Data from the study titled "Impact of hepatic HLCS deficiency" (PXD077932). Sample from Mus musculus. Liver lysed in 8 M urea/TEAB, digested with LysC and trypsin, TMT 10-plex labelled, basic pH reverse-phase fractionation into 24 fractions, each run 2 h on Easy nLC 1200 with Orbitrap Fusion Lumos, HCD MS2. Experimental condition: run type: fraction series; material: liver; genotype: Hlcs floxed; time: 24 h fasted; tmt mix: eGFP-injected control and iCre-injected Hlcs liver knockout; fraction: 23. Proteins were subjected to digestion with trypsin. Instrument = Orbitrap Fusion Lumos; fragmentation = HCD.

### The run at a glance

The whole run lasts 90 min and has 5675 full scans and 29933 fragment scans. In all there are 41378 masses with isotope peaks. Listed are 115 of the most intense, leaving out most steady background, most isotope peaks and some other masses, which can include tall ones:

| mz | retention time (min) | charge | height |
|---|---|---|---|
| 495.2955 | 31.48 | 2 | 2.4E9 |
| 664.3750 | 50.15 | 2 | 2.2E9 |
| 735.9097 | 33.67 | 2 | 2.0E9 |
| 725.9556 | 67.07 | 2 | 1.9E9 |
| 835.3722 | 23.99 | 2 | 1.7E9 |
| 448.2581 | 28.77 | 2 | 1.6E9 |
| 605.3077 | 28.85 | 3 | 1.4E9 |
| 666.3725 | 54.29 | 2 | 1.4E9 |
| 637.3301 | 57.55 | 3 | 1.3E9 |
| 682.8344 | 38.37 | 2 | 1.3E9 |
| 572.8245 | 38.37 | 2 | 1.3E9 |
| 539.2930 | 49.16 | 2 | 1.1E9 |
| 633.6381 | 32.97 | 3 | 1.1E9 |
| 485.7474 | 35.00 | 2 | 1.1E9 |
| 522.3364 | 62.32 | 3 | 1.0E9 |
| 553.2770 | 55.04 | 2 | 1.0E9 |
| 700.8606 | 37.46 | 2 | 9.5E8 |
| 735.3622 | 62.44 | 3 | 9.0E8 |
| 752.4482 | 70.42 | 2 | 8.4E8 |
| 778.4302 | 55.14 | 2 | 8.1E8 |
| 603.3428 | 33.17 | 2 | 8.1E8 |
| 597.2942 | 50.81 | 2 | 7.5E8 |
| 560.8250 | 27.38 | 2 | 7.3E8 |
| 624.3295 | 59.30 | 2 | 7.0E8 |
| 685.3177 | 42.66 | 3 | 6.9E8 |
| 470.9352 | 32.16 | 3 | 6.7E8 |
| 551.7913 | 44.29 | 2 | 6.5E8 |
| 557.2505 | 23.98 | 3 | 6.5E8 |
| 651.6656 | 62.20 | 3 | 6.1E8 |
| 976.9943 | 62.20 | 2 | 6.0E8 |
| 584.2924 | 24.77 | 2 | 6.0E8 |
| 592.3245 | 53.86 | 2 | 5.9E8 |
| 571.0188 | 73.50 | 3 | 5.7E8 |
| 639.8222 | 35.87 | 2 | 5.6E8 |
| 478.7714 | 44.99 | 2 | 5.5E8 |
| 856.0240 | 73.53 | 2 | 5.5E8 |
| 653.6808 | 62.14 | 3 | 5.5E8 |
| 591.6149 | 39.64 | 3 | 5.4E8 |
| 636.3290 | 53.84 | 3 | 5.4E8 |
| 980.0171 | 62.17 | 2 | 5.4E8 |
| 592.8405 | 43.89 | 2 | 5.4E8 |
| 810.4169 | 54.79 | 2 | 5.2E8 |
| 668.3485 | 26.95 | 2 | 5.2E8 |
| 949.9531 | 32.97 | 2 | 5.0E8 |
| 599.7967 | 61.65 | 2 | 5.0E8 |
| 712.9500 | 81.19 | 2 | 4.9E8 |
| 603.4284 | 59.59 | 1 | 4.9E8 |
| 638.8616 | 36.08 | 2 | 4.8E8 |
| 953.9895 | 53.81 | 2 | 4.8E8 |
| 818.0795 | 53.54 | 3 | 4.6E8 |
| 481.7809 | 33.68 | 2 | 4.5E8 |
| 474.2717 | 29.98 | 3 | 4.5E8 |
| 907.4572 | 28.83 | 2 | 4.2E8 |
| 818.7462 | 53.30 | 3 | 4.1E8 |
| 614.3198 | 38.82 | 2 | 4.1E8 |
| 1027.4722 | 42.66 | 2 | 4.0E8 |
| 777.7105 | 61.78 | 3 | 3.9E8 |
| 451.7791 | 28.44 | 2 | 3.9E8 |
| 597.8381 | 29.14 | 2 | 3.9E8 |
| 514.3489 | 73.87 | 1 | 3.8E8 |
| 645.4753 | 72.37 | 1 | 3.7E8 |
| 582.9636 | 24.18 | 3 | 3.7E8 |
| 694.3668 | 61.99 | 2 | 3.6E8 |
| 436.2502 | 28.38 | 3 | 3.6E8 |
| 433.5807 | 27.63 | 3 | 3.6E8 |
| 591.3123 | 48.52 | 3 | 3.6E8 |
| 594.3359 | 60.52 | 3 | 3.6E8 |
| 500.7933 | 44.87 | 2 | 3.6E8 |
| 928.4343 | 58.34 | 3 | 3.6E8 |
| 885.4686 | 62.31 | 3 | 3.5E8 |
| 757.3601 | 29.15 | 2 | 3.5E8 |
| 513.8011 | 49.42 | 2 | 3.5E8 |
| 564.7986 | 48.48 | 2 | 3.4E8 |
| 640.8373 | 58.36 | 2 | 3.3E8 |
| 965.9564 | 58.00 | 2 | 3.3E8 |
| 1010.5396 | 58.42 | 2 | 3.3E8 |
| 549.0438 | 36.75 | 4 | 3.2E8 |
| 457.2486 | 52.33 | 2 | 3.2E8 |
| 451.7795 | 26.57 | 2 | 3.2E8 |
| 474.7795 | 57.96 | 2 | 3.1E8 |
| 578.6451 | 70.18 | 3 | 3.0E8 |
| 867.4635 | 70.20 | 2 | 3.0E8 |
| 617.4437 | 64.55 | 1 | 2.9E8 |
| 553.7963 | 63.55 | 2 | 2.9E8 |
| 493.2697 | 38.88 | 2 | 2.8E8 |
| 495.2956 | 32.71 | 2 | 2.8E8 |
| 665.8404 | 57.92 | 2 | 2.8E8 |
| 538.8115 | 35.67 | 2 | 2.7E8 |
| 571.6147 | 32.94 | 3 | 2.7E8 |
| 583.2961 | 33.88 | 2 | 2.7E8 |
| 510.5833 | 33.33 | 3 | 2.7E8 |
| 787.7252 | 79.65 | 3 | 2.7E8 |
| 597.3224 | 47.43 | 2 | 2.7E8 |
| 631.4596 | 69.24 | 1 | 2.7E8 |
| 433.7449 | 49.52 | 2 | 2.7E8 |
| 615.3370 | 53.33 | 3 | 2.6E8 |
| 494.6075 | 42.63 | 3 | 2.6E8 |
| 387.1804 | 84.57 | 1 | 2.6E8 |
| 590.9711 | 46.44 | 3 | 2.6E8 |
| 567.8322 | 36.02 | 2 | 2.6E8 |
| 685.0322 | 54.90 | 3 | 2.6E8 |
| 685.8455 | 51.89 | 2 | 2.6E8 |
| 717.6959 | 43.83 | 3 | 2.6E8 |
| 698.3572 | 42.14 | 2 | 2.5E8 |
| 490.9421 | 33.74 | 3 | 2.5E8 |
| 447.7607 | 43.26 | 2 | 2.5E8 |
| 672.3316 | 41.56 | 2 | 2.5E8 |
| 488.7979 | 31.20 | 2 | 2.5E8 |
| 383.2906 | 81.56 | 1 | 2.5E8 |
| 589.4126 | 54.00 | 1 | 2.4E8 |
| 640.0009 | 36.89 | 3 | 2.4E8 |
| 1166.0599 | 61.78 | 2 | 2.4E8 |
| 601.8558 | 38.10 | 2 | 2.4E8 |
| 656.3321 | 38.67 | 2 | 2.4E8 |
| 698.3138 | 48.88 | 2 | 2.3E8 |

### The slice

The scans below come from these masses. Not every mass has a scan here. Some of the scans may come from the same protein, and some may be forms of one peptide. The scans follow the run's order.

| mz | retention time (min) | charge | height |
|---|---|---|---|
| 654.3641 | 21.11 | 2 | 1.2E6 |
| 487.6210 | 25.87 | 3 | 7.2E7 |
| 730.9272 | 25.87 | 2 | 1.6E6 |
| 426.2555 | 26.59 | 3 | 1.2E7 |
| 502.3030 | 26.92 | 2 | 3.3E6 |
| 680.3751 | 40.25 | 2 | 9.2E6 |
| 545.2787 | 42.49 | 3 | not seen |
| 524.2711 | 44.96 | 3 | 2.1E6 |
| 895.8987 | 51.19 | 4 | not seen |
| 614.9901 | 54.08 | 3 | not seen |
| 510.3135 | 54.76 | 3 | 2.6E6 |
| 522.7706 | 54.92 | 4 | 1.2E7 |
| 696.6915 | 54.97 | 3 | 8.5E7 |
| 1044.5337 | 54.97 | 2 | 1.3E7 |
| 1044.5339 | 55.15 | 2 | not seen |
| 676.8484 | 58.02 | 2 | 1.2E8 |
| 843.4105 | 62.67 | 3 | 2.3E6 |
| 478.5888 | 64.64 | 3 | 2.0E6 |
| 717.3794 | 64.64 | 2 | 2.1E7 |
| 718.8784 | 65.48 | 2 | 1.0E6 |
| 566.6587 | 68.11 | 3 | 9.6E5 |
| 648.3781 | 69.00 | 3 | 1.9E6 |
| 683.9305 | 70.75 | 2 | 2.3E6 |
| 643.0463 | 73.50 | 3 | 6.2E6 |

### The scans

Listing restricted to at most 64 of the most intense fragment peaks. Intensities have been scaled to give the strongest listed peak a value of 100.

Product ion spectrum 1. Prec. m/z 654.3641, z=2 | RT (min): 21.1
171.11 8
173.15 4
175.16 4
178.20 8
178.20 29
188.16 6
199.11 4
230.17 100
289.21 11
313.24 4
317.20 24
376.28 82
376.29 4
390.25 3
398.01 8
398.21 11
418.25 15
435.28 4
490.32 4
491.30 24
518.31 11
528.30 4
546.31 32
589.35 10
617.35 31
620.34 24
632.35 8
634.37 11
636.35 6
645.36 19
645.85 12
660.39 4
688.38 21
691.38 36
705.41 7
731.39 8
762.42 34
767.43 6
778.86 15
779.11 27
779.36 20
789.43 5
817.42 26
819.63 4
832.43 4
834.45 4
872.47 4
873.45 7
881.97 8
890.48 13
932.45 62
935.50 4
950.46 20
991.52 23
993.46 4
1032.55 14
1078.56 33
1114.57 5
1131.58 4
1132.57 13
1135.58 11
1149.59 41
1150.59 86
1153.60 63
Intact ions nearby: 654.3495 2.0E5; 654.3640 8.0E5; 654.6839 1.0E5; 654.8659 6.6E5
Proposed sequence: [TMT6plex]-STQAAEDK[TMT6plex]
Posterior probability: 99%
Peak identities: [(230.17, "cleaved tag"), (289.21, "a1"), (317.20, "b1"), (376.28, "y1"), (390.25, "a2"), (418.25, "b2"), (491.30, "y2"), (518.31, "a3"), (528.30, "b3-H2O"), (546.31, "b3"), (589.35, "a4"), (617.35, "b4"), (620.34, "y3"), (645.36, "precursor-H2O^2"), (645.85, "precursor-NH3^2"), (660.39, "a5"), (688.38, "b5"), (691.38, "y4"), (762.42, "y5"), (789.43, "a6"), (817.42, "b6"), (872.47, "y6-H2O"), (873.45, "y6-NH3"), (890.48, "y6"), (932.45, "b7"), (991.52, "y7")]

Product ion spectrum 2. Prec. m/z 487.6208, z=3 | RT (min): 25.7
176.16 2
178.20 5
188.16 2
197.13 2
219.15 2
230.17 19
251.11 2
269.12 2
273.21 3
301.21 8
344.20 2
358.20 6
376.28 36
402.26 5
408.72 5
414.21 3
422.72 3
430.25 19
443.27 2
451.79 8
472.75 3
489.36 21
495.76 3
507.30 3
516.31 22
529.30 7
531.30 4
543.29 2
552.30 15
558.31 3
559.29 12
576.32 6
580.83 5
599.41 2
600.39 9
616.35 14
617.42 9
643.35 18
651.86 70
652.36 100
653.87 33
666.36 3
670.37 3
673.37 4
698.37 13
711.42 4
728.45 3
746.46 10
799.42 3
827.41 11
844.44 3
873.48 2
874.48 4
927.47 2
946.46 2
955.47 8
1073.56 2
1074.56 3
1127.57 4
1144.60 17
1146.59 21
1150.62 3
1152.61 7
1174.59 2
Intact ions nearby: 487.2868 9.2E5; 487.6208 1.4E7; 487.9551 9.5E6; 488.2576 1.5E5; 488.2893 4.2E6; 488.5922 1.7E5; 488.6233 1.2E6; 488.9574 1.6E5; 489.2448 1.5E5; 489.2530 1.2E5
Proposed sequence: [TMT6plex]-AEEREQIK[TMT6plex]
Posterior probability: 99%
Peak identities: [(230.17, "cleaved tag"), (273.21, "a1"), (301.21, "b1"), (358.20, "b4^2"), (376.28, "y1"), (402.26, "a2"), (414.21, "b5-NH3^2"), (422.72, "b5^2"), (430.25, "b2"), (443.27, "y5-NH3^2"), (451.79, "y5^2"), (489.36, "y2"), (507.30, "y6-H2O^2"), (516.31, "y6^2"), (531.30, "a3"), (543.29, "b7^2"), (559.29, "b3"), (580.83, "y7^2"), (599.41, "y3-H2O"), (600.39, "y3-NH3"), (617.42, "y3"), (698.37, "b4-NH3"), (728.45, "y4-H2O"), (746.46, "y4"), (827.41, "b5-NH3"), (844.44, "b5"), (955.47, "b6-NH3")]

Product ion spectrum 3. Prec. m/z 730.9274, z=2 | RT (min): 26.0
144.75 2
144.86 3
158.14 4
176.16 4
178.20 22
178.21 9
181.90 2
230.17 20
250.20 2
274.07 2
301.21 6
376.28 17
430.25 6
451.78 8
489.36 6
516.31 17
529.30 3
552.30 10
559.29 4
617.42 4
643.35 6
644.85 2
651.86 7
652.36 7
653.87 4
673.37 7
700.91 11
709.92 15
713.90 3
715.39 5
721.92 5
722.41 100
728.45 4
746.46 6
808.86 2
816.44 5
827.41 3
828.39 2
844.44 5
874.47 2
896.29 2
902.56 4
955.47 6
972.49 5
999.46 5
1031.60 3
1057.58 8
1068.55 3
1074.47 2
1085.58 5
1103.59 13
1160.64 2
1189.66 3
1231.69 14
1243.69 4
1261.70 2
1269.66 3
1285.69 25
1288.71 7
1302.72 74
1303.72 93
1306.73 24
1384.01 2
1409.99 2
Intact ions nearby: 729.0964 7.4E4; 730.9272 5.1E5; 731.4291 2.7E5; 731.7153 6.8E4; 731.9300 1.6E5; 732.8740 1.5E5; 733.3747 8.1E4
The same neutral mass as scan 2, at another charge and at about the same time. The peaks in common include scan 2's b3, b5, y1, y2, y3, y4, y5^2 and y6^2.
Proposed sequence: [TMT6plex]-AEEREQIK[TMT6plex]
Posterior probability: 99%
Peak identities: [(230.17, "cleaved tag"), (301.21, "b1"), (376.28, "y1"), (430.25, "b2"), (451.78, "y5^2"), (489.36, "y2"), (516.31, "y6^2"), (559.29, "b3"), (617.42, "y3"), (715.39, "b4"), (721.92, "precursor-H2O^2"), (722.41, "precursor-NH3^2"), (728.45, "y4-H2O"), (746.46, "y4"), (816.44, "a5"), (827.41, "b5-NH3"), (844.44, "b5"), (902.56, "y5"), (955.47, "b6-NH3"), (972.49, "b6"), (1031.60, "y6"), (1057.58, "a7"), (1068.55, "b7-NH3"), (1085.58, "b7"), (1160.64, "y7")]

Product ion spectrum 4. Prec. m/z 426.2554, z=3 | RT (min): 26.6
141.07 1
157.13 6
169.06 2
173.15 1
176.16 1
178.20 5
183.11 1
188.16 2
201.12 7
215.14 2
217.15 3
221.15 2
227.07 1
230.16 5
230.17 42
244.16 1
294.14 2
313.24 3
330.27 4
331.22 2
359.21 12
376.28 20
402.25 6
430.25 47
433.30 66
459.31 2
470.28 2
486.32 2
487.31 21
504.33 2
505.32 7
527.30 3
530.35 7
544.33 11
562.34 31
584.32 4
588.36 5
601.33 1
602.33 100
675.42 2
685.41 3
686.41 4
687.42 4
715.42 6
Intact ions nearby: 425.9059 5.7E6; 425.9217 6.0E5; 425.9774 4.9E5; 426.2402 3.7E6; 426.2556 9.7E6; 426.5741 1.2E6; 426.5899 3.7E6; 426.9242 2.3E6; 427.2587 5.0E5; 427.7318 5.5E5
Proposed sequence: K[TMT6plex]EDLEGK[TMT6plex]
Posterior probability: 75%
Peak identities: [(217.15, "y2^2"), (230.17, "cleaved tag"), (244.16, "b2^2"), (330.27, "a1"), (376.28, "y1"), (433.30, "y2"), (459.31, "a2"), (470.28, "b2-NH3"), (487.31, "b2"), (544.33, "y3-H2O"), (562.34, "y3"), (584.32, "b3-H2O"), (602.33, "b3"), (675.42, "y4"), (687.42, "a4"), (715.42, "b4")]

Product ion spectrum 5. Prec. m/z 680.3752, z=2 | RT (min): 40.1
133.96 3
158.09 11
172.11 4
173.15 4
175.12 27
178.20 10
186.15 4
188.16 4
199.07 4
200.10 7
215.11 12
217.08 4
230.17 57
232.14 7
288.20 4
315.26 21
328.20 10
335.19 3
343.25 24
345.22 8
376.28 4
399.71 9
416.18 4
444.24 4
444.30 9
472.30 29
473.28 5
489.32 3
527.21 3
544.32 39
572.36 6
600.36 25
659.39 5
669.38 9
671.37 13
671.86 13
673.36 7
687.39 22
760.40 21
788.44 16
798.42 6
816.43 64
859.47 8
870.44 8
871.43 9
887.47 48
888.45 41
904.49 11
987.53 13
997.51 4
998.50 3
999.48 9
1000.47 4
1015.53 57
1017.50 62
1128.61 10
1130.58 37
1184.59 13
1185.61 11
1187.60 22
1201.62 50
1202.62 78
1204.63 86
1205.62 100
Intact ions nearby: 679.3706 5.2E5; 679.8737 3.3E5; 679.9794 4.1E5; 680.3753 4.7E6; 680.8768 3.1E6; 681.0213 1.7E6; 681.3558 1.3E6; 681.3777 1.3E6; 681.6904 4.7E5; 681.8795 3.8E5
Proposed sequence: [TMT6plex]-LEQSEAQLGR
Posterior probability: 99%
Peak identities: [(158.09, "y1-NH3"), (172.11, "int(AQ-CO)"), (175.12, "y1"), (199.07, "int(SE-H2O)"), (200.10, "int(AQ)"), (215.11, "y2-NH3"), (217.08, "int(SE)"), (230.17, "cleaved tag"), (232.14, "y2"), (315.26, "a1"), (328.20, "y3-NH3"), (343.25, "b1"), (345.22, "y3"), (416.18, "int(QSEA)"), (444.30, "a2"), (472.30, "b2"), (473.28, "y4"), (544.32, "y5"), (572.36, "a3"), (600.36, "b3"), (659.39, "a4"), (669.38, "b4-H2O"), (671.37, "precursor-H2O^2"), (671.86, "precursor-NH3^2"), (673.36, "y6"), (687.39, "b4"), (760.40, "y7"), (788.44, "a5"), (798.42, "b5-H2O"), (816.43, "b5"), (859.47, "a6"), (870.44, "b6-NH3"), (871.43, "y8-NH3"), (887.47, "b6"), (888.45, "y8"), (987.53, "a7"), (997.51, "b7-H2O"), (998.50, "b7-NH3"), (999.48, "y9-H2O"), (1000.47, "y9-NH3"), (1015.53, "b7"), (1017.50, "y9"), (1128.61, "b8")]

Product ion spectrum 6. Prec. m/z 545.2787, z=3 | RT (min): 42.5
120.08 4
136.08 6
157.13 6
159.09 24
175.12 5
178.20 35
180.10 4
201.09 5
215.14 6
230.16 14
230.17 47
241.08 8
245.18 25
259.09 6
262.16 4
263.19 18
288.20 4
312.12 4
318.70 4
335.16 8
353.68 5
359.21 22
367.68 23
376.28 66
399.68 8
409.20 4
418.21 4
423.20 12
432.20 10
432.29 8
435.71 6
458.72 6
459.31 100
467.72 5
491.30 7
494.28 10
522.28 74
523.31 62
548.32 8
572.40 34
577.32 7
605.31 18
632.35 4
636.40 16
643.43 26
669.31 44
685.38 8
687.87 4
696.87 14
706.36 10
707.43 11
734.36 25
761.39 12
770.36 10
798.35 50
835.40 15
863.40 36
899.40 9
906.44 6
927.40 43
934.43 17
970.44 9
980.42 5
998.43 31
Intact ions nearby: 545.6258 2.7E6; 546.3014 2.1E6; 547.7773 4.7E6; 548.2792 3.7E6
Proposed sequence: no reliable match

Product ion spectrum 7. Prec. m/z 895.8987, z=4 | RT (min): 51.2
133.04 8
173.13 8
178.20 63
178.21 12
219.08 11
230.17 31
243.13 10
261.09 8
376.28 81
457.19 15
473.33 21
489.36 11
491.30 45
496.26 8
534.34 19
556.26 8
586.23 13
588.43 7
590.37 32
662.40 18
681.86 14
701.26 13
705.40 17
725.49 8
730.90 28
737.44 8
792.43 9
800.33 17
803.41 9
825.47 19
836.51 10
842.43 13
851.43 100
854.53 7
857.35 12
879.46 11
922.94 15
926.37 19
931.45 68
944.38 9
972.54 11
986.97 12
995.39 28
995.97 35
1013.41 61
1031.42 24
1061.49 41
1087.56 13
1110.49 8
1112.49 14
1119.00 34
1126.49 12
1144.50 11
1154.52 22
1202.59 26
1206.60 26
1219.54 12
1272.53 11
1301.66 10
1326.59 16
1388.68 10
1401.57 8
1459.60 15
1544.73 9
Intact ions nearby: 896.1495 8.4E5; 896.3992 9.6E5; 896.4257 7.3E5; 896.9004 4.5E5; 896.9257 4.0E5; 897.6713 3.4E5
Proposed sequence: VPTEEEDGSSLEADMEC[Carbamidomethyl]PNQRPTESSDVDK[TMT6plex]
Posterior probability: 95%
Competing matches: PVTEEEDGSSLEADMEC[Carbamidomethyl]PNQRPTESSDVDK[TMT6plex] (5%)
Peak identities for the first candidate: [(133.04, "Imm-C(cam)"), (230.17, "cleaved tag"), (243.13, "int(LE)"), (261.09, "int(ME)"), (376.28, "y1"), (457.19, "int(PTEE)"), (491.30, "y2"), (496.26, "int(PNQR)"), (556.26, "b5"), (586.23, "int(PTEEE)"), (590.37, "y3"), (681.86, "y10^2"), (701.26, "int(PTEEED)"), (705.40, "y4"), (792.43, "y5"), (800.33, "b7"), (842.43, "y13-H2O^2"), (851.43, "y13^2"), (857.35, "b8"), (879.46, "y6"), (922.94, "y14-NH3^2"), (926.37, "b9-H2O"), (931.45, "y14^2"), (944.38, "b9"), (986.97, "y15-H2O^2"), (995.97, "y15^2"), (1013.41, "b10-H2O"), (1031.42, "b10"), (1061.49, "y16^2"), (1110.49, "y17-NH3^2"), (1119.00, "y17^2"), (1126.49, "b11-H2O"), (1144.50, "b11"), (1154.52, "y18^2"), (1206.60, "y9"), (1459.60, "b14")]

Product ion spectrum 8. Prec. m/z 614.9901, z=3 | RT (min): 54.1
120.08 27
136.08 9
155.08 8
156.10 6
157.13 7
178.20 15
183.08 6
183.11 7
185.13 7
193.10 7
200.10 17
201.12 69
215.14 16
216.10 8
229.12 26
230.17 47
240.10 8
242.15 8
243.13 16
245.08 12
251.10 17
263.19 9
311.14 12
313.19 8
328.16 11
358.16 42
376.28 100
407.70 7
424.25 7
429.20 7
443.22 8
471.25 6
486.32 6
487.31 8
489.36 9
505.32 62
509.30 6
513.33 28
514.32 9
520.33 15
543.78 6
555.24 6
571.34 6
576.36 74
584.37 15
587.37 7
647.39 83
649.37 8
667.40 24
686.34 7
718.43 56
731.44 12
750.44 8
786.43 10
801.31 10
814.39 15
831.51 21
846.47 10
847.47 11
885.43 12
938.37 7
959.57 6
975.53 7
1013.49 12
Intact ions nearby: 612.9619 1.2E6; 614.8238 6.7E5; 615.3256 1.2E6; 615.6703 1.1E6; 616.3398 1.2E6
Proposed sequence: DLEALQAQQDFAHK[TMT6plex]
Posterior probability: 99%
Peak identities: [(120.08, "Imm-F"), (201.12, "a2"), (229.12, "b2"), (230.17, "cleaved tag"), (313.19, "int(ALQ)"), (328.16, "int(QAQ)"), (358.16, "b3"), (376.28, "y1"), (429.20, "b4"), (513.33, "y2"), (584.37, "y3"), (731.44, "y4"), (846.47, "y5"), (847.47, "y5 M+1")]

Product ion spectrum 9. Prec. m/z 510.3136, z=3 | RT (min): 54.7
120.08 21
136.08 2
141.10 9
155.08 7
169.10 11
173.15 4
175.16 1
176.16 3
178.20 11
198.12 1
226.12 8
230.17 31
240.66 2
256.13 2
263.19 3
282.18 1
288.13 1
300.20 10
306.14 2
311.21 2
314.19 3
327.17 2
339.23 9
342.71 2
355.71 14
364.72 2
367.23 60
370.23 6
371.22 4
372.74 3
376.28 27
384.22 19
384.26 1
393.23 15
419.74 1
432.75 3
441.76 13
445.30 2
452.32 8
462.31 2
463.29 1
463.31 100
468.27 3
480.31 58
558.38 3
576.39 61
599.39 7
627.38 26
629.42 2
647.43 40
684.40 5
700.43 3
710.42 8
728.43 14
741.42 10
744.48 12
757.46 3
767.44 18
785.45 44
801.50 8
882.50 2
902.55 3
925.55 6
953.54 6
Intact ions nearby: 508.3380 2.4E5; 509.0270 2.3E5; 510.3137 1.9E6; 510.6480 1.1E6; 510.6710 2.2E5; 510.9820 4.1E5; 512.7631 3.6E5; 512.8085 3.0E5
Proposed sequence: [TMT6plex]-HLFTGPALSK[TMT6plex]
Posterior probability: 99%
Peak identities: [(120.08, "Imm-F"), (141.10, "int(PA-CO)"), (155.08, "int(GP)"), (169.10, "int(PA)"), (226.12, "int(GPA)"), (230.17, "cleaved tag"), (240.66, "b2^2"), (256.13, "int(TGP)"), (282.18, "int(PAL)"), (288.13, "int(FTG-H2O)"), (306.14, "int(FTG)"), (314.19, "b3^2"), (327.17, "int(TGPA)"), (339.23, "a1"), (355.71, "b4-H2O^2"), (364.72, "b4^2"), (367.23, "b1"), (372.74, "y5^2"), (376.28, "y1"), (384.22, "b5-H2O^2"), (393.23, "b5^2"), (432.75, "b6-H2O^2"), (441.76, "b6^2"), (445.30, "y2-H2O"), (452.32, "a2"), (462.31, "b2-H2O"), (463.31, "y2"), (468.27, "b7-H2O^2"), (480.31, "b2"), (558.38, "y3-H2O"), (576.39, "y3"), (599.39, "a3"), (627.38, "b3"), (629.42, "y4-H2O"), (647.43, "y4"), (700.43, "a4"), (710.42, "b4-H2O"), (728.43, "b4"), (744.48, "y5"), (757.46, "a5"), (767.44, "b5-H2O"), (785.45, "b5"), (801.50, "y6"), (882.50, "b6"), (902.55, "y7"), (925.55, "a7"), (953.54, "b7")]

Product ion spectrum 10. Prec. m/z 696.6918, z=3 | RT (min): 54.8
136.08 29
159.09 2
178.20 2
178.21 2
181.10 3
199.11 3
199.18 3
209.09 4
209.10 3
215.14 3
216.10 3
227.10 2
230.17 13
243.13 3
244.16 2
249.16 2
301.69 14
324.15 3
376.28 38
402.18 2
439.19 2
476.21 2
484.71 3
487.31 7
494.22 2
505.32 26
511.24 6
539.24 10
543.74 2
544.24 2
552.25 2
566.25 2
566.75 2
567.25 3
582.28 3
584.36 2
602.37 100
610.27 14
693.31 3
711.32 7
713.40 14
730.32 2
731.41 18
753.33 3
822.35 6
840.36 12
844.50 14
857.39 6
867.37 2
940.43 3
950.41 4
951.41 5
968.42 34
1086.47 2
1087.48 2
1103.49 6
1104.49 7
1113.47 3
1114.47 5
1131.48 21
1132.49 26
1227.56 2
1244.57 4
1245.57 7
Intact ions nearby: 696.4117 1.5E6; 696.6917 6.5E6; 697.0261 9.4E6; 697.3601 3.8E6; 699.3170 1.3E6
Proposed sequence: TNWHATEQYIIEPEK[TMT6plex]
Posterior probability: 99%
Peak identities: [(136.08, "Imm-Y"), (159.09, "Imm-W"), (199.11, "int(EP-CO)"), (209.09, "int(EP-H2O)"), (209.10, "int(HA)"), (215.14, "int(IE-CO)"), (216.10, "b2"), (227.10, "int(EP)"), (230.17, "cleaved tag"), (243.13, "int(IE)"), (244.16, "y2-H2O^2"), (301.69, "y3^2"), (324.15, "int(WH)"), (376.28, "y1"), (402.18, "b3"), (439.19, "int(HATE)"), (484.71, "b8^2"), (487.31, "y2-H2O"), (505.32, "y2"), (511.24, "a4"), (539.24, "b4"), (566.25, "b9^2"), (566.75, "b9^2 M+1"), (582.28, "a5"), (584.36, "y3-H2O"), (602.37, "y3"), (610.27, "b5"), (693.31, "b6-H2O"), (711.32, "b6"), (713.40, "y4-H2O"), (731.41, "y4"), (822.35, "b7-H2O"), (840.36, "b7"), (844.50, "y5"), (940.43, "a8"), (950.41, "b8-H2O"), (968.42, "b8"), (1103.49, "a9"), (1104.49, "a9 M+1"), (1113.47, "b9-H2O"), (1131.48, "b9"), (1132.49, "b9 M+1"), (1244.57, "b10")]

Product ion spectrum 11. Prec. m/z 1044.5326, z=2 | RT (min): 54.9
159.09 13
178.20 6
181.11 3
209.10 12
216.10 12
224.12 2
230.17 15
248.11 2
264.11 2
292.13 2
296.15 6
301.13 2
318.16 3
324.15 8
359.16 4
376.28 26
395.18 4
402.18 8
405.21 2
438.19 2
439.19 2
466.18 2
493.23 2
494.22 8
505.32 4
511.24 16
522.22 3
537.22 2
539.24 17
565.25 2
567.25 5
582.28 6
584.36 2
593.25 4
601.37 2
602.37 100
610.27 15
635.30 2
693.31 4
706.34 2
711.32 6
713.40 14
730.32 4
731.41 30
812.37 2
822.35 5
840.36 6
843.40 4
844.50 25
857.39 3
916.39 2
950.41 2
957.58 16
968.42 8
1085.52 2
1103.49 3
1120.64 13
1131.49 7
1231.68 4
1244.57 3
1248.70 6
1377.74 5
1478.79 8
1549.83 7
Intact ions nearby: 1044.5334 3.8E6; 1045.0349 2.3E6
The same neutral mass as scan 10, in a different charge state and at about the same time. The peaks in common include that scan's b8, b9, b10, y1, y2, y3, y4 and y5.
Proposed sequence: TNWHATEQYIIEPEK[TMT6plex]
Posterior probability: 99%
Peak identities: [(159.09, "Imm-W"), (181.11, "int(HA-CO)"), (209.10, "int(HA)"), (216.10, "b2"), (230.17, "cleaved tag"), (292.13, "int(QY)"), (296.15, "int(WH-CO)"), (301.13, "int(NW)"), (324.15, "int(WH)"), (359.16, "int(TEQ)"), (376.28, "y1"), (395.18, "int(WHA)"), (402.18, "b3"), (405.21, "int(QYI)"), (438.19, "int(NWH)"), (439.19, "int(HATE)"), (505.32, "y2"), (511.24, "a4"), (522.22, "int(TEQY)"), (539.24, "b4"), (582.28, "a5"), (584.36, "y3-H2O"), (593.25, "b5-NH3"), (602.37, "y3"), (610.27, "b5"), (693.31, "b6-H2O"), (711.32, "b6"), (713.40, "y4-H2O"), (731.41, "y4"), (812.37, "a7"), (822.35, "b7-H2O"), (840.36, "b7"), (844.50, "y5"), (950.41, "b8-H2O"), (957.58, "y6"), (968.42, "b8"), (1103.49, "a9"), (1120.64, "y7"), (1131.49, "b9"), (1231.68, "y8-NH3"), (1244.57, "b10"), (1248.70, "y8"), (1377.74, "y9"), (1478.79, "y10"), (1549.83, "y11")]

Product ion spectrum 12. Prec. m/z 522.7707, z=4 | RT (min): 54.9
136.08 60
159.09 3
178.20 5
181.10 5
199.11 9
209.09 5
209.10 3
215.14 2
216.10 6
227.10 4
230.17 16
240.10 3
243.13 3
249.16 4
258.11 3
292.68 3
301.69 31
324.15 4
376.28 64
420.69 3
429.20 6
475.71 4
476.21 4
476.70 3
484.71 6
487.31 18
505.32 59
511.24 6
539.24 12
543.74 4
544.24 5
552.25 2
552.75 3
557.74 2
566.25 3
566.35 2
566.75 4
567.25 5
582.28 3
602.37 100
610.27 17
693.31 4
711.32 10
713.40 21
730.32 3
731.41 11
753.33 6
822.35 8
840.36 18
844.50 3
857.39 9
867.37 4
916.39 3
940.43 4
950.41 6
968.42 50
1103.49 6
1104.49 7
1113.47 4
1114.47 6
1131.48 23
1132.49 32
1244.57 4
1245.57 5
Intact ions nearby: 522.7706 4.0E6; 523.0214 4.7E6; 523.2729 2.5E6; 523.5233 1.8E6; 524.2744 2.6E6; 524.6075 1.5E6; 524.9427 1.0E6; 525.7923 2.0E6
Same neutral mass as scan 10, at another charge and at about the same time. Shared peaks include that scan's b9^2, b10, y1, y2, y3, y3^2, y4 and y5.
Proposed sequence: TNWHATEQYIIEPEK[TMT6plex]
Posterior probability: 99%
Peak identities: [(136.08, "Imm-Y"), (159.09, "Imm-W"), (199.11, "int(EP-CO)"), (209.09, "int(EP-H2O)"), (209.10, "int(HA)"), (215.14, "int(IE-CO)"), (216.10, "b2"), (227.10, "int(EP)"), (230.17, "cleaved tag"), (240.10, "int(EQ-H2O)"), (243.13, "int(IE)"), (258.11, "int(EQ)"), (292.68, "y3-H2O^2"), (301.69, "y3^2"), (324.15, "int(WH)"), (376.28, "y1"), (420.69, "b7^2"), (475.71, "b8-H2O^2"), (476.21, "b8-H2O^2 M+1"), (484.71, "b8^2"), (487.31, "y2-H2O"), (505.32, "y2"), (511.24, "a4"), (539.24, "b4"), (557.74, "b9-NH3^2"), (566.25, "b9^2"), (566.75, "b9^2 M+1"), (567.25, "b9^2 M+2"), (582.28, "a5"), (602.37, "y3"), (610.27, "b5"), (693.31, "b6-H2O"), (711.32, "b6"), (713.40, "y4-H2O"), (731.41, "y4"), (822.35, "b7-H2O"), (840.36, "b7"), (844.50, "y5"), (940.43, "a8"), (950.41, "b8-H2O"), (968.42, "b8"), (1103.49, "a9"), (1104.49, "a9 M+1"), (1113.47, "b9-H2O"), (1131.48, "b9"), (1244.57, "b10"), (1245.57, "b10 M+1")]

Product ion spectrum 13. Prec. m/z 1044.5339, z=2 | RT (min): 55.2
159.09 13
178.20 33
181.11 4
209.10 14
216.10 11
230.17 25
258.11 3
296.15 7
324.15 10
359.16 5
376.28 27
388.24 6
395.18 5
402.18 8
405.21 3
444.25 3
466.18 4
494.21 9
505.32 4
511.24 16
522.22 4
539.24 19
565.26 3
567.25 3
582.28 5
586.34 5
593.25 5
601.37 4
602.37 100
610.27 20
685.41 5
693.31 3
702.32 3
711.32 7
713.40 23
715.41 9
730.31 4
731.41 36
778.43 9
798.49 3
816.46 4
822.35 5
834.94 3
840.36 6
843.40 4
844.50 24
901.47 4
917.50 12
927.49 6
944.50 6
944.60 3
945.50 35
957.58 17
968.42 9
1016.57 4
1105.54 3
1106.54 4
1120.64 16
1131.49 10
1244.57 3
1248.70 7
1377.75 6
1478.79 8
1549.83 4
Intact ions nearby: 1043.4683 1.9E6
The same neutral mass as scan 10, at another charge and at about the same time. Shared peaks include scan 10's b8, b9, b10, y1, y2, y3, y4 and y5.
Proposed sequence: TNWHATEQYIIEPEK[TMT6plex]
Posterior probability: 99%
Peak identities: [(159.09, "Imm-W"), (181.11, "int(HA-CO)"), (209.10, "int(HA)"), (216.10, "b2"), (230.17, "cleaved tag"), (258.11, "int(EQ)"), (296.15, "int(WH-CO)"), (324.15, "int(WH)"), (359.16, "int(TEQ)"), (376.28, "y1"), (395.18, "int(WHA)"), (402.18, "b3"), (405.21, "int(QYI)"), (505.32, "y2"), (511.24, "a4"), (522.22, "int(TEQY)"), (539.24, "b4"), (582.28, "a5"), (602.37, "y3"), (610.27, "b5"), (693.31, "b6-H2O"), (711.32, "b6"), (713.40, "y4-H2O"), (731.41, "y4"), (822.35, "b7-H2O"), (834.94, "y12-H2O^2"), (840.36, "b7"), (844.50, "y5"), (957.58, "y6"), (968.42, "b8"), (1120.64, "y7"), (1131.49, "b9"), (1244.57, "b10"), (1248.70, "y8"), (1377.75, "y9"), (1478.79, "y10"), (1549.83, "y11")]

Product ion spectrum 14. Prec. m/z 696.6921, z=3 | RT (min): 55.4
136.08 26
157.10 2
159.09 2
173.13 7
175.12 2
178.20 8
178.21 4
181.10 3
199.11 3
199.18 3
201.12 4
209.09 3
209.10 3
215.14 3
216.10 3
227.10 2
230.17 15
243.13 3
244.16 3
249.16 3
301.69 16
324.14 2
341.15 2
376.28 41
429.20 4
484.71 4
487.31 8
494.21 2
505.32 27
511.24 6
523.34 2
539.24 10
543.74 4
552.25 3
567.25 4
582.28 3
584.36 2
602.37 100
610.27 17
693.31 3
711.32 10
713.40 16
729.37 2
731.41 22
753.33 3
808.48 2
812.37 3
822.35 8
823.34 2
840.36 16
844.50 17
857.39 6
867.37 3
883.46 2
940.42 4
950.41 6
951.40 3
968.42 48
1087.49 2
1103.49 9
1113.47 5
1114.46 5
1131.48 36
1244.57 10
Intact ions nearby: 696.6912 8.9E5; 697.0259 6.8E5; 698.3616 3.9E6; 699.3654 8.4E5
The same neutral mass as scan 12, in a different charge state. Recurring here: that scan's b9, b10, y1, y2, y3, y3^2, y4 and y5.
Proposed sequence: TNWHATEQYIIEPEK[TMT6plex]
Posterior probability: 99%
Peak identities: [(136.08, "Imm-Y"), (159.09, "Imm-W"), (199.11, "int(EP-CO)"), (209.09, "int(EP-H2O)"), (209.10, "int(HA)"), (215.14, "int(IE-CO)"), (216.10, "b2"), (227.10, "int(EP)"), (230.17, "cleaved tag"), (243.13, "int(IE)"), (244.16, "y2-H2O^2"), (301.69, "y3^2"), (324.14, "int(WH)"), (376.28, "y1"), (484.71, "b8^2"), (487.31, "y2-H2O"), (505.32, "y2"), (511.24, "a4"), (539.24, "b4"), (582.28, "a5"), (584.36, "y3-H2O"), (602.37, "y3"), (610.27, "b5"), (693.31, "b6-H2O"), (711.32, "b6"), (713.40, "y4-H2O"), (731.41, "y4"), (812.37, "a7"), (822.35, "b7-H2O"), (840.36, "b7"), (844.50, "y5"), (940.42, "a8"), (950.41, "b8-H2O"), (951.40, "b8-NH3"), (968.42, "b8"), (1103.49, "a9"), (1113.47, "b9-H2O"), (1114.46, "b9-NH3"), (1131.48, "b9"), (1244.57, "b10")]

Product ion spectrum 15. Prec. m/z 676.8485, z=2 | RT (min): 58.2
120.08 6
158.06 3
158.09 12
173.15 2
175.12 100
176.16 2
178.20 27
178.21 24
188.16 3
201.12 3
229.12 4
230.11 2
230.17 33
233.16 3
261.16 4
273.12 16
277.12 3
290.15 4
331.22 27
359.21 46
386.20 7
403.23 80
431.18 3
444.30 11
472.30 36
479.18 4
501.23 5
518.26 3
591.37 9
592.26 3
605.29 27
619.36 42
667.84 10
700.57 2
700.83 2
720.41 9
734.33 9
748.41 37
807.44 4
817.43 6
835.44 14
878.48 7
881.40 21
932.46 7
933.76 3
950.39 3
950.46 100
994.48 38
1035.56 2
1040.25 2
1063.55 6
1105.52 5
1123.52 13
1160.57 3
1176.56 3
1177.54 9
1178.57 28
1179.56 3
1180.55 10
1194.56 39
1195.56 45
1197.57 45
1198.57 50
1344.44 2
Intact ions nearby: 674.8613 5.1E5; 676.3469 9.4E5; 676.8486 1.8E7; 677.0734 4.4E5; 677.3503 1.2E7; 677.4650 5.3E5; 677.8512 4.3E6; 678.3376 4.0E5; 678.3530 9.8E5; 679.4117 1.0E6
Proposed sequence: [TMT6plex]-ELFESDLDR
Posterior probability: 99%
Peak identities: [(120.08, "Imm-F"), (158.09, "y1-NH3"), (175.12, "y1"), (201.12, "int(DL-CO)"), (229.12, "int(DL)"), (230.17, "cleaved tag"), (233.16, "int(LF-CO)"), (261.16, "int(LF)"), (273.12, "y2-NH3"), (277.12, "int(FE)"), (290.15, "y2"), (331.22, "a1"), (359.21, "b1"), (386.20, "y3-NH3"), (403.23, "y3"), (431.18, "int(SDLD)"), (444.30, "a2"), (472.30, "b2"), (479.18, "int(FESD)"), (501.23, "y4-NH3"), (518.26, "y4"), (591.37, "a3"), (605.29, "y5"), (619.36, "b3"), (667.84, "precursor-H2O^2"), (720.41, "a4"), (734.33, "y6"), (748.41, "b4"), (807.44, "a5"), (817.43, "b5-H2O"), (835.44, "b5"), (881.40, "y7"), (932.46, "b6-H2O"), (950.46, "b6"), (994.48, "y8"), (1035.56, "a7"), (1063.55, "b7"), (1160.57, "b8-H2O"), (1178.57, "b8")]

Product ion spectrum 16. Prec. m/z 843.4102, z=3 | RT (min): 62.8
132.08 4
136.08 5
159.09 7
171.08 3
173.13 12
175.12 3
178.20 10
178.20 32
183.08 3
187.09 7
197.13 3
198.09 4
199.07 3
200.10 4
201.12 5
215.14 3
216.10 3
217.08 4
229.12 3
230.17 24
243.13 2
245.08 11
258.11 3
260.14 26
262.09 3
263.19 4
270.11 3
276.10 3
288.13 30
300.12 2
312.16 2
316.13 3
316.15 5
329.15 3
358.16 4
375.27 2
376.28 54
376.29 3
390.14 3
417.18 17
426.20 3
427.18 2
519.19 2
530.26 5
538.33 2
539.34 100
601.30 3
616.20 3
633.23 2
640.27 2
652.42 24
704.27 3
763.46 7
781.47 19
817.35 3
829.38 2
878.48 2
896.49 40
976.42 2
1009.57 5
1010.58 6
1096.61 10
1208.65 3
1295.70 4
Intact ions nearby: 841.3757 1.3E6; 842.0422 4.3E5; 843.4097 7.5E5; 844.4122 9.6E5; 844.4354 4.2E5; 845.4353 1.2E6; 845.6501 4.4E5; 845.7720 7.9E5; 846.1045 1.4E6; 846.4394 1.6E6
Proposed sequence: TWELANNM[Oxidation]QEAQSIDEIYK[TMT6plex]
Posterior probability: 99%
Peak identities: [(136.08, "Imm-Y"), (159.09, "Imm-W"), (173.13, "int(SI-CO)"), (198.09, "int(QS-H2O)"), (200.10, "int(AQ)"), (201.12, "int(SI)"), (215.14, "int(EL-CO)"), (216.10, "int(QS)"), (217.08, "int(DE-CO)"), (229.12, "int(ID)"), (230.17, "cleaved tag"), (243.13, "int(EL)"), (245.08, "int(DE)"), (258.11, "int(QE)"), (260.14, "a2"), (262.09, "int(NM[Oxidation])"), (276.10, "int(M[Oxidation]Q)"), (288.13, "b2"), (316.13, "int(WE)"), (316.15, "int(SID)"), (329.15, "int(QEA)"), (358.16, "int(IDE)"), (376.28, "y1"), (390.14, "int(NM[Oxidation]Q)"), (417.18, "b3"), (519.19, "int(NM[Oxidation]QE)"), (530.26, "b4"), (539.34, "y2"), (601.30, "b5"), (652.42, "y3"), (763.46, "y4-H2O"), (781.47, "y4"), (829.38, "b7"), (878.48, "y5-H2O"), (896.49, "y5"), (976.42, "b8"), (1009.57, "y6"), (1010.58, "y6 M+1"), (1096.61, "y7"), (1295.70, "y9")]

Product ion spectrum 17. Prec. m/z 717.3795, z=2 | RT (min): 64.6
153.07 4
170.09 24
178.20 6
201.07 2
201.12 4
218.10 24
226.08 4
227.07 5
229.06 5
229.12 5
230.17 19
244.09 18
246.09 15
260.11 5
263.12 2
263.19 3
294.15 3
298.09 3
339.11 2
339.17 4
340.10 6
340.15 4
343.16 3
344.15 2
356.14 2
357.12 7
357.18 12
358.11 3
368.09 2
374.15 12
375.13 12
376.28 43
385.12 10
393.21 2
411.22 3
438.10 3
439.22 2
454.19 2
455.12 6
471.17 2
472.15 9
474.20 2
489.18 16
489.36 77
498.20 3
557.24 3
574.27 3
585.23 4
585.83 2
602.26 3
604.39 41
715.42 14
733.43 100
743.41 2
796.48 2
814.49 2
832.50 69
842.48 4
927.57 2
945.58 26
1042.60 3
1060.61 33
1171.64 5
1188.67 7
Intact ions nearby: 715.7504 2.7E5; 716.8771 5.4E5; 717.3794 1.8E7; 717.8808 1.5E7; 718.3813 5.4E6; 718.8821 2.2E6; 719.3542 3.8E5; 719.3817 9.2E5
Proposed sequence: NMQDLVEDLK[TMT6plex]
Posterior probability: 99%
Peak identities: [(201.12, "int(DL-CO)"), (218.10, "a2"), (229.06, "b2-NH3"), (229.12, "int(DL)"), (230.17, "cleaved tag"), (244.09, "int(QD)"), (246.09, "b2"), (260.11, "int(MQ)"), (344.15, "int(VED)"), (356.14, "b3-H2O"), (357.12, "b3-NH3"), (357.18, "int(QDL)"), (374.15, "b3"), (375.13, "int(MQD)"), (376.28, "y1"), (471.17, "b4-H2O"), (472.15, "b4-NH3"), (489.18, "b4"), (489.36, "y2"), (574.27, "a5"), (585.23, "b5-NH3"), (585.83, "y8-H2O^2"), (602.26, "b5"), (604.39, "y3"), (715.42, "y4-H2O"), (733.43, "y4"), (814.49, "y5-H2O"), (832.50, "y5"), (927.57, "y6-H2O"), (945.58, "y6"), (1042.60, "y7-H2O"), (1060.61, "y7"), (1171.64, "y8-NH3"), (1188.67, "y8")]

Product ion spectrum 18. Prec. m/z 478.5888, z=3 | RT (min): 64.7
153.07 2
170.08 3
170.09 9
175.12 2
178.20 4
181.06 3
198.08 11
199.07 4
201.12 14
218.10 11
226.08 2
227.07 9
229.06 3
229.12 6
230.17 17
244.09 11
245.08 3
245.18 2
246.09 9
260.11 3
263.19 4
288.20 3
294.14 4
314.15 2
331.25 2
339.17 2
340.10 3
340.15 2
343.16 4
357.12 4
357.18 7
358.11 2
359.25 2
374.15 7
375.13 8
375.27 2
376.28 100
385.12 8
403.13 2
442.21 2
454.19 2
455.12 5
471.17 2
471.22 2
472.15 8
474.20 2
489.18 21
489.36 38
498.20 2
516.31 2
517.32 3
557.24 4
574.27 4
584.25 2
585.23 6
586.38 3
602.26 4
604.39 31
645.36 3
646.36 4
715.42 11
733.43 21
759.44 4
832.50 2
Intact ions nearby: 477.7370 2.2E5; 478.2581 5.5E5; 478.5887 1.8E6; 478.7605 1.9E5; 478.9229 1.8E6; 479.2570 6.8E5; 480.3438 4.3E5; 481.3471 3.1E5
The same neutral mass as scan 17, at another charge and at about the same time. The peaks in common include that scan's b3, b4, b5, y1, y2, y3, y4 and y5.
Proposed sequence: NMQDLVEDLK[TMT6plex]
Posterior probability: 99%
Peak identities: [(201.12, "int(DL-CO)"), (218.10, "a2"), (227.07, "int(ED-H2O)"), (229.06, "b2-NH3"), (229.12, "int(DL)"), (230.17, "cleaved tag"), (244.09, "int(QD)"), (245.08, "int(ED)"), (245.18, "y2^2"), (246.09, "b2"), (260.11, "int(MQ)"), (357.12, "b3-NH3"), (357.18, "int(QDL)"), (359.25, "y1-NH3"), (374.15, "b3"), (375.13, "int(MQD)"), (376.28, "y1"), (471.17, "b4-H2O"), (472.15, "b4-NH3"), (489.18, "b4"), (489.36, "y2"), (574.27, "a5"), (584.25, "b5-H2O"), (585.23, "b5-NH3"), (586.38, "y3-H2O"), (602.26, "b5"), (604.39, "y3"), (715.42, "y4-H2O"), (733.43, "y4"), (832.50, "y5")]

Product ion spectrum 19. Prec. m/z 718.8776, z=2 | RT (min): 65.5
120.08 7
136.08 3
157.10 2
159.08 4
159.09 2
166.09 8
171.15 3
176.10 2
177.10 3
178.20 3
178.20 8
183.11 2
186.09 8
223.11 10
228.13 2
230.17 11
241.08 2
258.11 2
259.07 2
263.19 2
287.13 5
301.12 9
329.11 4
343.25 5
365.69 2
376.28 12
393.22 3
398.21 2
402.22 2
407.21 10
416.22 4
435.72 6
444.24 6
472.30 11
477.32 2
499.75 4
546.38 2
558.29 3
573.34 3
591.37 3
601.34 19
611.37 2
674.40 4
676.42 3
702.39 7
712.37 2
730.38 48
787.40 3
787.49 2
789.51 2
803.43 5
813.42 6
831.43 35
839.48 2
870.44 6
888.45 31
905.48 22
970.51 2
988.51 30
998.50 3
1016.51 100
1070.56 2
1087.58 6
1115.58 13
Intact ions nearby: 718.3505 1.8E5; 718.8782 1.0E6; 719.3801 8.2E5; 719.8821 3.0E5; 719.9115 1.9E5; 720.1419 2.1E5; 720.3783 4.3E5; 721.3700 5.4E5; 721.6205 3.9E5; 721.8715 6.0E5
Proposed sequence: [TMT6plex]-LEEETGQVVGF
Posterior probability: 99%
Peak identities: [(120.08, "Imm-F"), (157.10, "int(VG)"), (159.08, "int(TG)"), (166.09, "y1"), (186.09, "int(GQ)"), (223.11, "y2"), (228.13, "int(QV)"), (230.17, "cleaved tag"), (287.13, "int(TGQ)"), (343.25, "b1"), (472.30, "b2"), (573.34, "a3"), (601.34, "b3"), (702.39, "a4"), (712.37, "b4-H2O"), (730.38, "b4"), (803.43, "a5"), (813.42, "b5-H2O"), (831.43, "b5"), (870.44, "b6-H2O"), (888.45, "b6"), (988.51, "a7"), (998.50, "b7-H2O"), (1016.51, "b7"), (1087.58, "a8"), (1115.58, "b8")]

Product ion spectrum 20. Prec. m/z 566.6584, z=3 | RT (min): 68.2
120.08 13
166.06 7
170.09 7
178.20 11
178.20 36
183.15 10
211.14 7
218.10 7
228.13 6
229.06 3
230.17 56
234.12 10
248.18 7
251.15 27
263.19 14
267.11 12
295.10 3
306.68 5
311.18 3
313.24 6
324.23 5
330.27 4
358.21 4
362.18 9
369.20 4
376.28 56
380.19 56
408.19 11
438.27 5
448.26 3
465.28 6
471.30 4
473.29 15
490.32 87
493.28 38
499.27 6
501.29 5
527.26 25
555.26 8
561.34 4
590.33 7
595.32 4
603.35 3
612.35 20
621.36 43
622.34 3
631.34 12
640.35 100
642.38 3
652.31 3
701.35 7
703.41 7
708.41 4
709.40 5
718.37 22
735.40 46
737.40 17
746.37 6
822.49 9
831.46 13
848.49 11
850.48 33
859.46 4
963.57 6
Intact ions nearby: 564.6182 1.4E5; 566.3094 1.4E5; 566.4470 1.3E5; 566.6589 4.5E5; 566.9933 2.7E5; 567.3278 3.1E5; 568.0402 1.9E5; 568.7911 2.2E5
Proposed sequence: IHELFPLLNMNK[TMT6plex]
Posterior probability: 99%
Peak identities: [(120.08, "Imm-F"), (183.15, "int(PL-CO)"), (211.14, "int(PL)"), (228.13, "int(LN)"), (230.17, "cleaved tag"), (251.15, "b2"), (267.11, "int(HE)"), (311.18, "y3^2"), (324.23, "int(PLL)"), (358.21, "int(LFP)"), (362.18, "b3-H2O"), (369.20, "b6^2"), (376.28, "y1"), (380.19, "b3"), (438.27, "int(PLLN)"), (465.28, "a4"), (471.30, "int(LFPL)"), (473.29, "y2-NH3"), (490.32, "y2"), (493.28, "b4"), (527.26, "int(HELF)"), (603.35, "y8^2"), (612.35, "a5"), (621.36, "y3"), (622.34, "b5-H2O"), (640.35, "b5"), (709.40, "a6"), (718.37, "y4-NH3"), (735.40, "y4"), (737.40, "b6"), (822.49, "a7"), (831.46, "y5-NH3"), (848.49, "y5"), (850.48, "b7"), (963.57, "b8")]

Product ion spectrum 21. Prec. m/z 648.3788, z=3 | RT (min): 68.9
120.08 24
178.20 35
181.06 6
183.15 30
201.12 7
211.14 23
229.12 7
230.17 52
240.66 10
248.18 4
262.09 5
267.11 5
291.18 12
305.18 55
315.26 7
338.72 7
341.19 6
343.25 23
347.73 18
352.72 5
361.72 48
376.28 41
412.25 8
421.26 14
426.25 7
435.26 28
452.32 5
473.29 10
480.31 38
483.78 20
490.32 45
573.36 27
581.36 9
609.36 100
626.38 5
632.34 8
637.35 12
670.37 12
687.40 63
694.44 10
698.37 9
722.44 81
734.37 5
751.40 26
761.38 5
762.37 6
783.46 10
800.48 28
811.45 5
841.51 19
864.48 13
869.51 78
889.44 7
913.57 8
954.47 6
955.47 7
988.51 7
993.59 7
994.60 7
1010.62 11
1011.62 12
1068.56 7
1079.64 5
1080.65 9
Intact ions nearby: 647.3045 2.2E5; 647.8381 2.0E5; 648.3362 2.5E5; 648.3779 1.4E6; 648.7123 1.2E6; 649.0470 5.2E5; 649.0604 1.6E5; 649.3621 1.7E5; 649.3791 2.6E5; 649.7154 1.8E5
Proposed sequence: [TMT6plex]-IHELFPLLNM[Oxidation]NK[TMT6plex]
Posterior probability: 99%
Peak identities: [(120.08, "Imm-F"), (183.15, "int(PL-CO)"), (211.14, "int(PL)"), (230.17, "cleaved tag"), (240.66, "b2^2"), (262.09, "int(NM[Oxidation])"), (267.11, "int(HE)"), (305.18, "b3^2"), (315.26, "a1"), (343.25, "b1"), (352.72, "b4-H2O^2"), (361.72, "b4^2"), (376.28, "y1"), (426.25, "b5-H2O^2"), (435.26, "b5^2"), (452.32, "a2"), (473.29, "y2-NH3"), (480.31, "b2"), (483.78, "b6^2"), (490.32, "y2"), (573.36, "y3-CH4SO"), (581.36, "a3"), (609.36, "b3"), (637.35, "y3"), (687.40, "y4-CH4SO"), (694.44, "a4"), (722.44, "b4"), (734.37, "y4-NH3"), (751.40, "y4"), (800.48, "y5-CH4SO"), (841.51, "a5"), (864.48, "y5"), (869.51, "b5"), (913.57, "y6-CH4SO"), (1010.62, "y7-CH4SO"), (1011.62, "y7-CH4SO M+1"), (1079.64, "b7")]

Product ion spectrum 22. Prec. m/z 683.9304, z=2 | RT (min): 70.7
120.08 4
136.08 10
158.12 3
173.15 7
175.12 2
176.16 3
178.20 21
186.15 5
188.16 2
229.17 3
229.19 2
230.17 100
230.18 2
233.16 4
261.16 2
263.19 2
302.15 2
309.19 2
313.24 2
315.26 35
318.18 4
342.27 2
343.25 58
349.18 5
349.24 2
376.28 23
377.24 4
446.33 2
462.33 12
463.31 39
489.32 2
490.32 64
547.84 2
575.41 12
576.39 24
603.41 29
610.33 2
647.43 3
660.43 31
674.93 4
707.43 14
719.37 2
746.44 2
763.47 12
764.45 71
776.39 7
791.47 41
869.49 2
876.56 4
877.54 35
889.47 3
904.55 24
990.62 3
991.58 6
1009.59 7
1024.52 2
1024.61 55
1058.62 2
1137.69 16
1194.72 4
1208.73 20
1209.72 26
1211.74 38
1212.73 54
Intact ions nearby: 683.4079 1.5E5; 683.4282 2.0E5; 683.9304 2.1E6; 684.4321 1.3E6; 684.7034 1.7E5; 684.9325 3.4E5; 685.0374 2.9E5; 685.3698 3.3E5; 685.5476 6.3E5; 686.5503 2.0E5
Proposed sequence: [TMT6plex]-LFIGMISK[TMT6plex]
Posterior probability: 99%
Peak identities: [(120.08, "Imm-F"), (230.17, "cleaved tag"), (233.16, "int(FI-CO)"), (261.16, "int(FI)"), (302.15, "int(IGM)"), (315.26, "a1"), (318.18, "int(FIG)"), (343.25, "b1"), (376.28, "y1"), (462.33, "a2"), (463.31, "y2"), (490.32, "b2"), (575.41, "a3"), (576.39, "y3"), (603.41, "b3"), (660.43, "b4"), (674.93, "precursor-H2O^2"), (707.43, "y4"), (746.44, "y5-H2O"), (763.47, "a5"), (764.45, "y5"), (791.47, "b5"), (876.56, "a6"), (877.54, "y6"), (904.55, "b6"), (991.58, "b7"), (1024.61, "y7")]

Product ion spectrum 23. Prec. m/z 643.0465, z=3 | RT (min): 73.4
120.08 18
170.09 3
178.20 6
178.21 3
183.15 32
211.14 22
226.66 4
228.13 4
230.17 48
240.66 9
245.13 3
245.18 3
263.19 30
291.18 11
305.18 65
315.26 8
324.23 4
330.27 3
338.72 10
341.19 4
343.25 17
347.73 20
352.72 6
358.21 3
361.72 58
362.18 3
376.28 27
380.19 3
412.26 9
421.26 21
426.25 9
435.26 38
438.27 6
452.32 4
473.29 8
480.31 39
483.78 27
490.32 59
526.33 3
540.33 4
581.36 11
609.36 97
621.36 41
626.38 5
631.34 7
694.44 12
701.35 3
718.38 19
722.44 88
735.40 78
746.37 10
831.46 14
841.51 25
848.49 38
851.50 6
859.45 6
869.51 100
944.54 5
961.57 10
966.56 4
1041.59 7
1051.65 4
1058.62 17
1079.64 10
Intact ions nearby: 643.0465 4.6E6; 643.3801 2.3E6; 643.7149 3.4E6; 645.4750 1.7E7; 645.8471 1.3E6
Relative to scan 20, this peptide measures about 229.16 Da heavier. The peaks in common include that scan's y1, y2, y3, y4 and y5. Shifted by that mass: scan 20's b2 to 480.31, b3 to 609.36, b4 to 722.44, b5 to 869.51, b6 to 966.56.
Proposed sequence: [TMT6plex]-IHELFPLLNMNK[TMT6plex]
Posterior probability: 99%
Peak identities: [(120.08, "Imm-F"), (183.15, "int(PL-CO)"), (211.14, "int(PL)"), (228.13, "int(LN)"), (230.17, "cleaved tag"), (240.66, "b2^2"), (245.13, "int(FP)"), (305.18, "b3^2"), (315.26, "a1"), (324.23, "int(PLL)"), (343.25, "b1"), (352.72, "b4-H2O^2"), (358.21, "int(LFP)"), (361.72, "b4^2"), (362.18, "int(HEL-H2O)"), (376.28, "y1"), (380.19, "int(HEL)"), (426.25, "b5-H2O^2"), (435.26, "b5^2"), (438.27, "int(PLLN)"), (452.32, "a2"), (473.29, "y2-NH3"), (480.31, "b2"), (483.78, "b6^2"), (490.32, "y2"), (540.33, "b7^2"), (581.36, "a3"), (609.36, "b3"), (621.36, "y3"), (694.44, "a4"), (718.38, "y4-NH3"), (722.44, "b4"), (735.40, "y4"), (831.46, "y5-NH3"), (841.51, "a5"), (848.49, "y5"), (851.50, "b5-H2O"), (869.51, "b5"), (944.54, "y6-NH3"), (961.57, "y6"), (966.56, "b6"), (1041.59, "y7-NH3"), (1051.65, "a7"), (1058.62, "y7"), (1079.64, "b7")]

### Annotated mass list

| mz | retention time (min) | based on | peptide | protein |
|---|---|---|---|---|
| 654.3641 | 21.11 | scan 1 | [TMT6plex]-STQAAEDK[TMT6plex] | Trap1 |
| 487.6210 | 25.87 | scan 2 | [TMT6plex]-AEEREQIK[TMT6plex] | KRT6B of Homo sapiens (or a close relative), a contaminant |
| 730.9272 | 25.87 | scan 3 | [TMT6plex]-AEEREQIK[TMT6plex] | KRT6B of Homo sapiens (or a close relative), a contaminant |
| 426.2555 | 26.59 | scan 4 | K[TMT6plex]EDLEGK[TMT6plex] (uncertain) | Hsph1, if the peptide is right |
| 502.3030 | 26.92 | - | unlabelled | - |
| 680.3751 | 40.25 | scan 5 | [TMT6plex]-LEQSEAQLGR | Cops5 |
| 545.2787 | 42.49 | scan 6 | unlabelled | - |
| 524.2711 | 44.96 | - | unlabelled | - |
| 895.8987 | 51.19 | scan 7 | VPTEEEDGSSLEADMEC[Carbamidomethyl]PNQRPTESSDVDK[TMT6plex] | Hsph1 |
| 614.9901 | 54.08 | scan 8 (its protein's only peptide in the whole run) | DLEALQAQQDFAHK[TMT6plex] | Gcc2 (rests on one peptide) |
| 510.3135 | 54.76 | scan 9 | [TMT6plex]-HLFTGPALSK[TMT6plex] | Fah |
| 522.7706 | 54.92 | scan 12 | TNWHATEQYIIEPEK[TMT6plex] | Dmgdh |
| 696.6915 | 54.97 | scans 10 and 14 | TNWHATEQYIIEPEK[TMT6plex] | Dmgdh |
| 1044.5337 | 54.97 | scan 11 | TNWHATEQYIIEPEK[TMT6plex] | Dmgdh |
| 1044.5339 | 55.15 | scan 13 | TNWHATEQYIIEPEK[TMT6plex] | Dmgdh |
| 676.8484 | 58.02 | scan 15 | [TMT6plex]-ELFESDLDR | Dmgdh |
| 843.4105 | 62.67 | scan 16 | TWELANNM[Oxidation]QEAQSIDEIYK[TMT6plex] | Cops5 |
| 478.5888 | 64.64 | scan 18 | NMQDLVEDLK[TMT6plex] | KRT6B of Homo sapiens (or a close relative), a contaminant |
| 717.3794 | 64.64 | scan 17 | NMQDLVEDLK[TMT6plex] | KRT6B of Homo sapiens (or a close relative), a contaminant |
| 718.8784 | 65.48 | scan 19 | [TMT6plex]-LEEETGQVVGF | Dmgdh |
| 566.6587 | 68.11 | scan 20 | IHELFPLLNMNK[TMT6plex] | Dmgdh |
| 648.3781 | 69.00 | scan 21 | [TMT6plex]-IHELFPLLNM[Oxidation]NK[TMT6plex] | Dmgdh |
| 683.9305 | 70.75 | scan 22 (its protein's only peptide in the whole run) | [TMT6plex]-LFIGMISK[TMT6plex] | Celf1 (rests on one peptide) |
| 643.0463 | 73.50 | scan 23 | [TMT6plex]-IHELFPLLNMNK[TMT6plex] | Dmgdh |

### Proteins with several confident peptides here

- Scans 2, 3, 17 and 18: 2 peptides of Keratin, type II cytoskeletal 6B (KRT6B, P04259, Homo sapiens), a common contaminant. These scans cover residues 161-168 and 241-250 of its 564 residues.
- Scans 5 and 16: 2 peptides of COP9 signalosome complex subunit 5 (Cops5, O35864). These scans cover residues 12-30 and 273-282 of its 334 residues.
- Scans 10, 11, 12, 13, 14, 15, 19, 20, 21 and 23: 4 peptides of Dimethylglycine dehydrogenase, mitochondrial (Dmgdh, Q9DBT9). These scans cover residues 112-122, 147-173 and 329-337 of its 869 residues.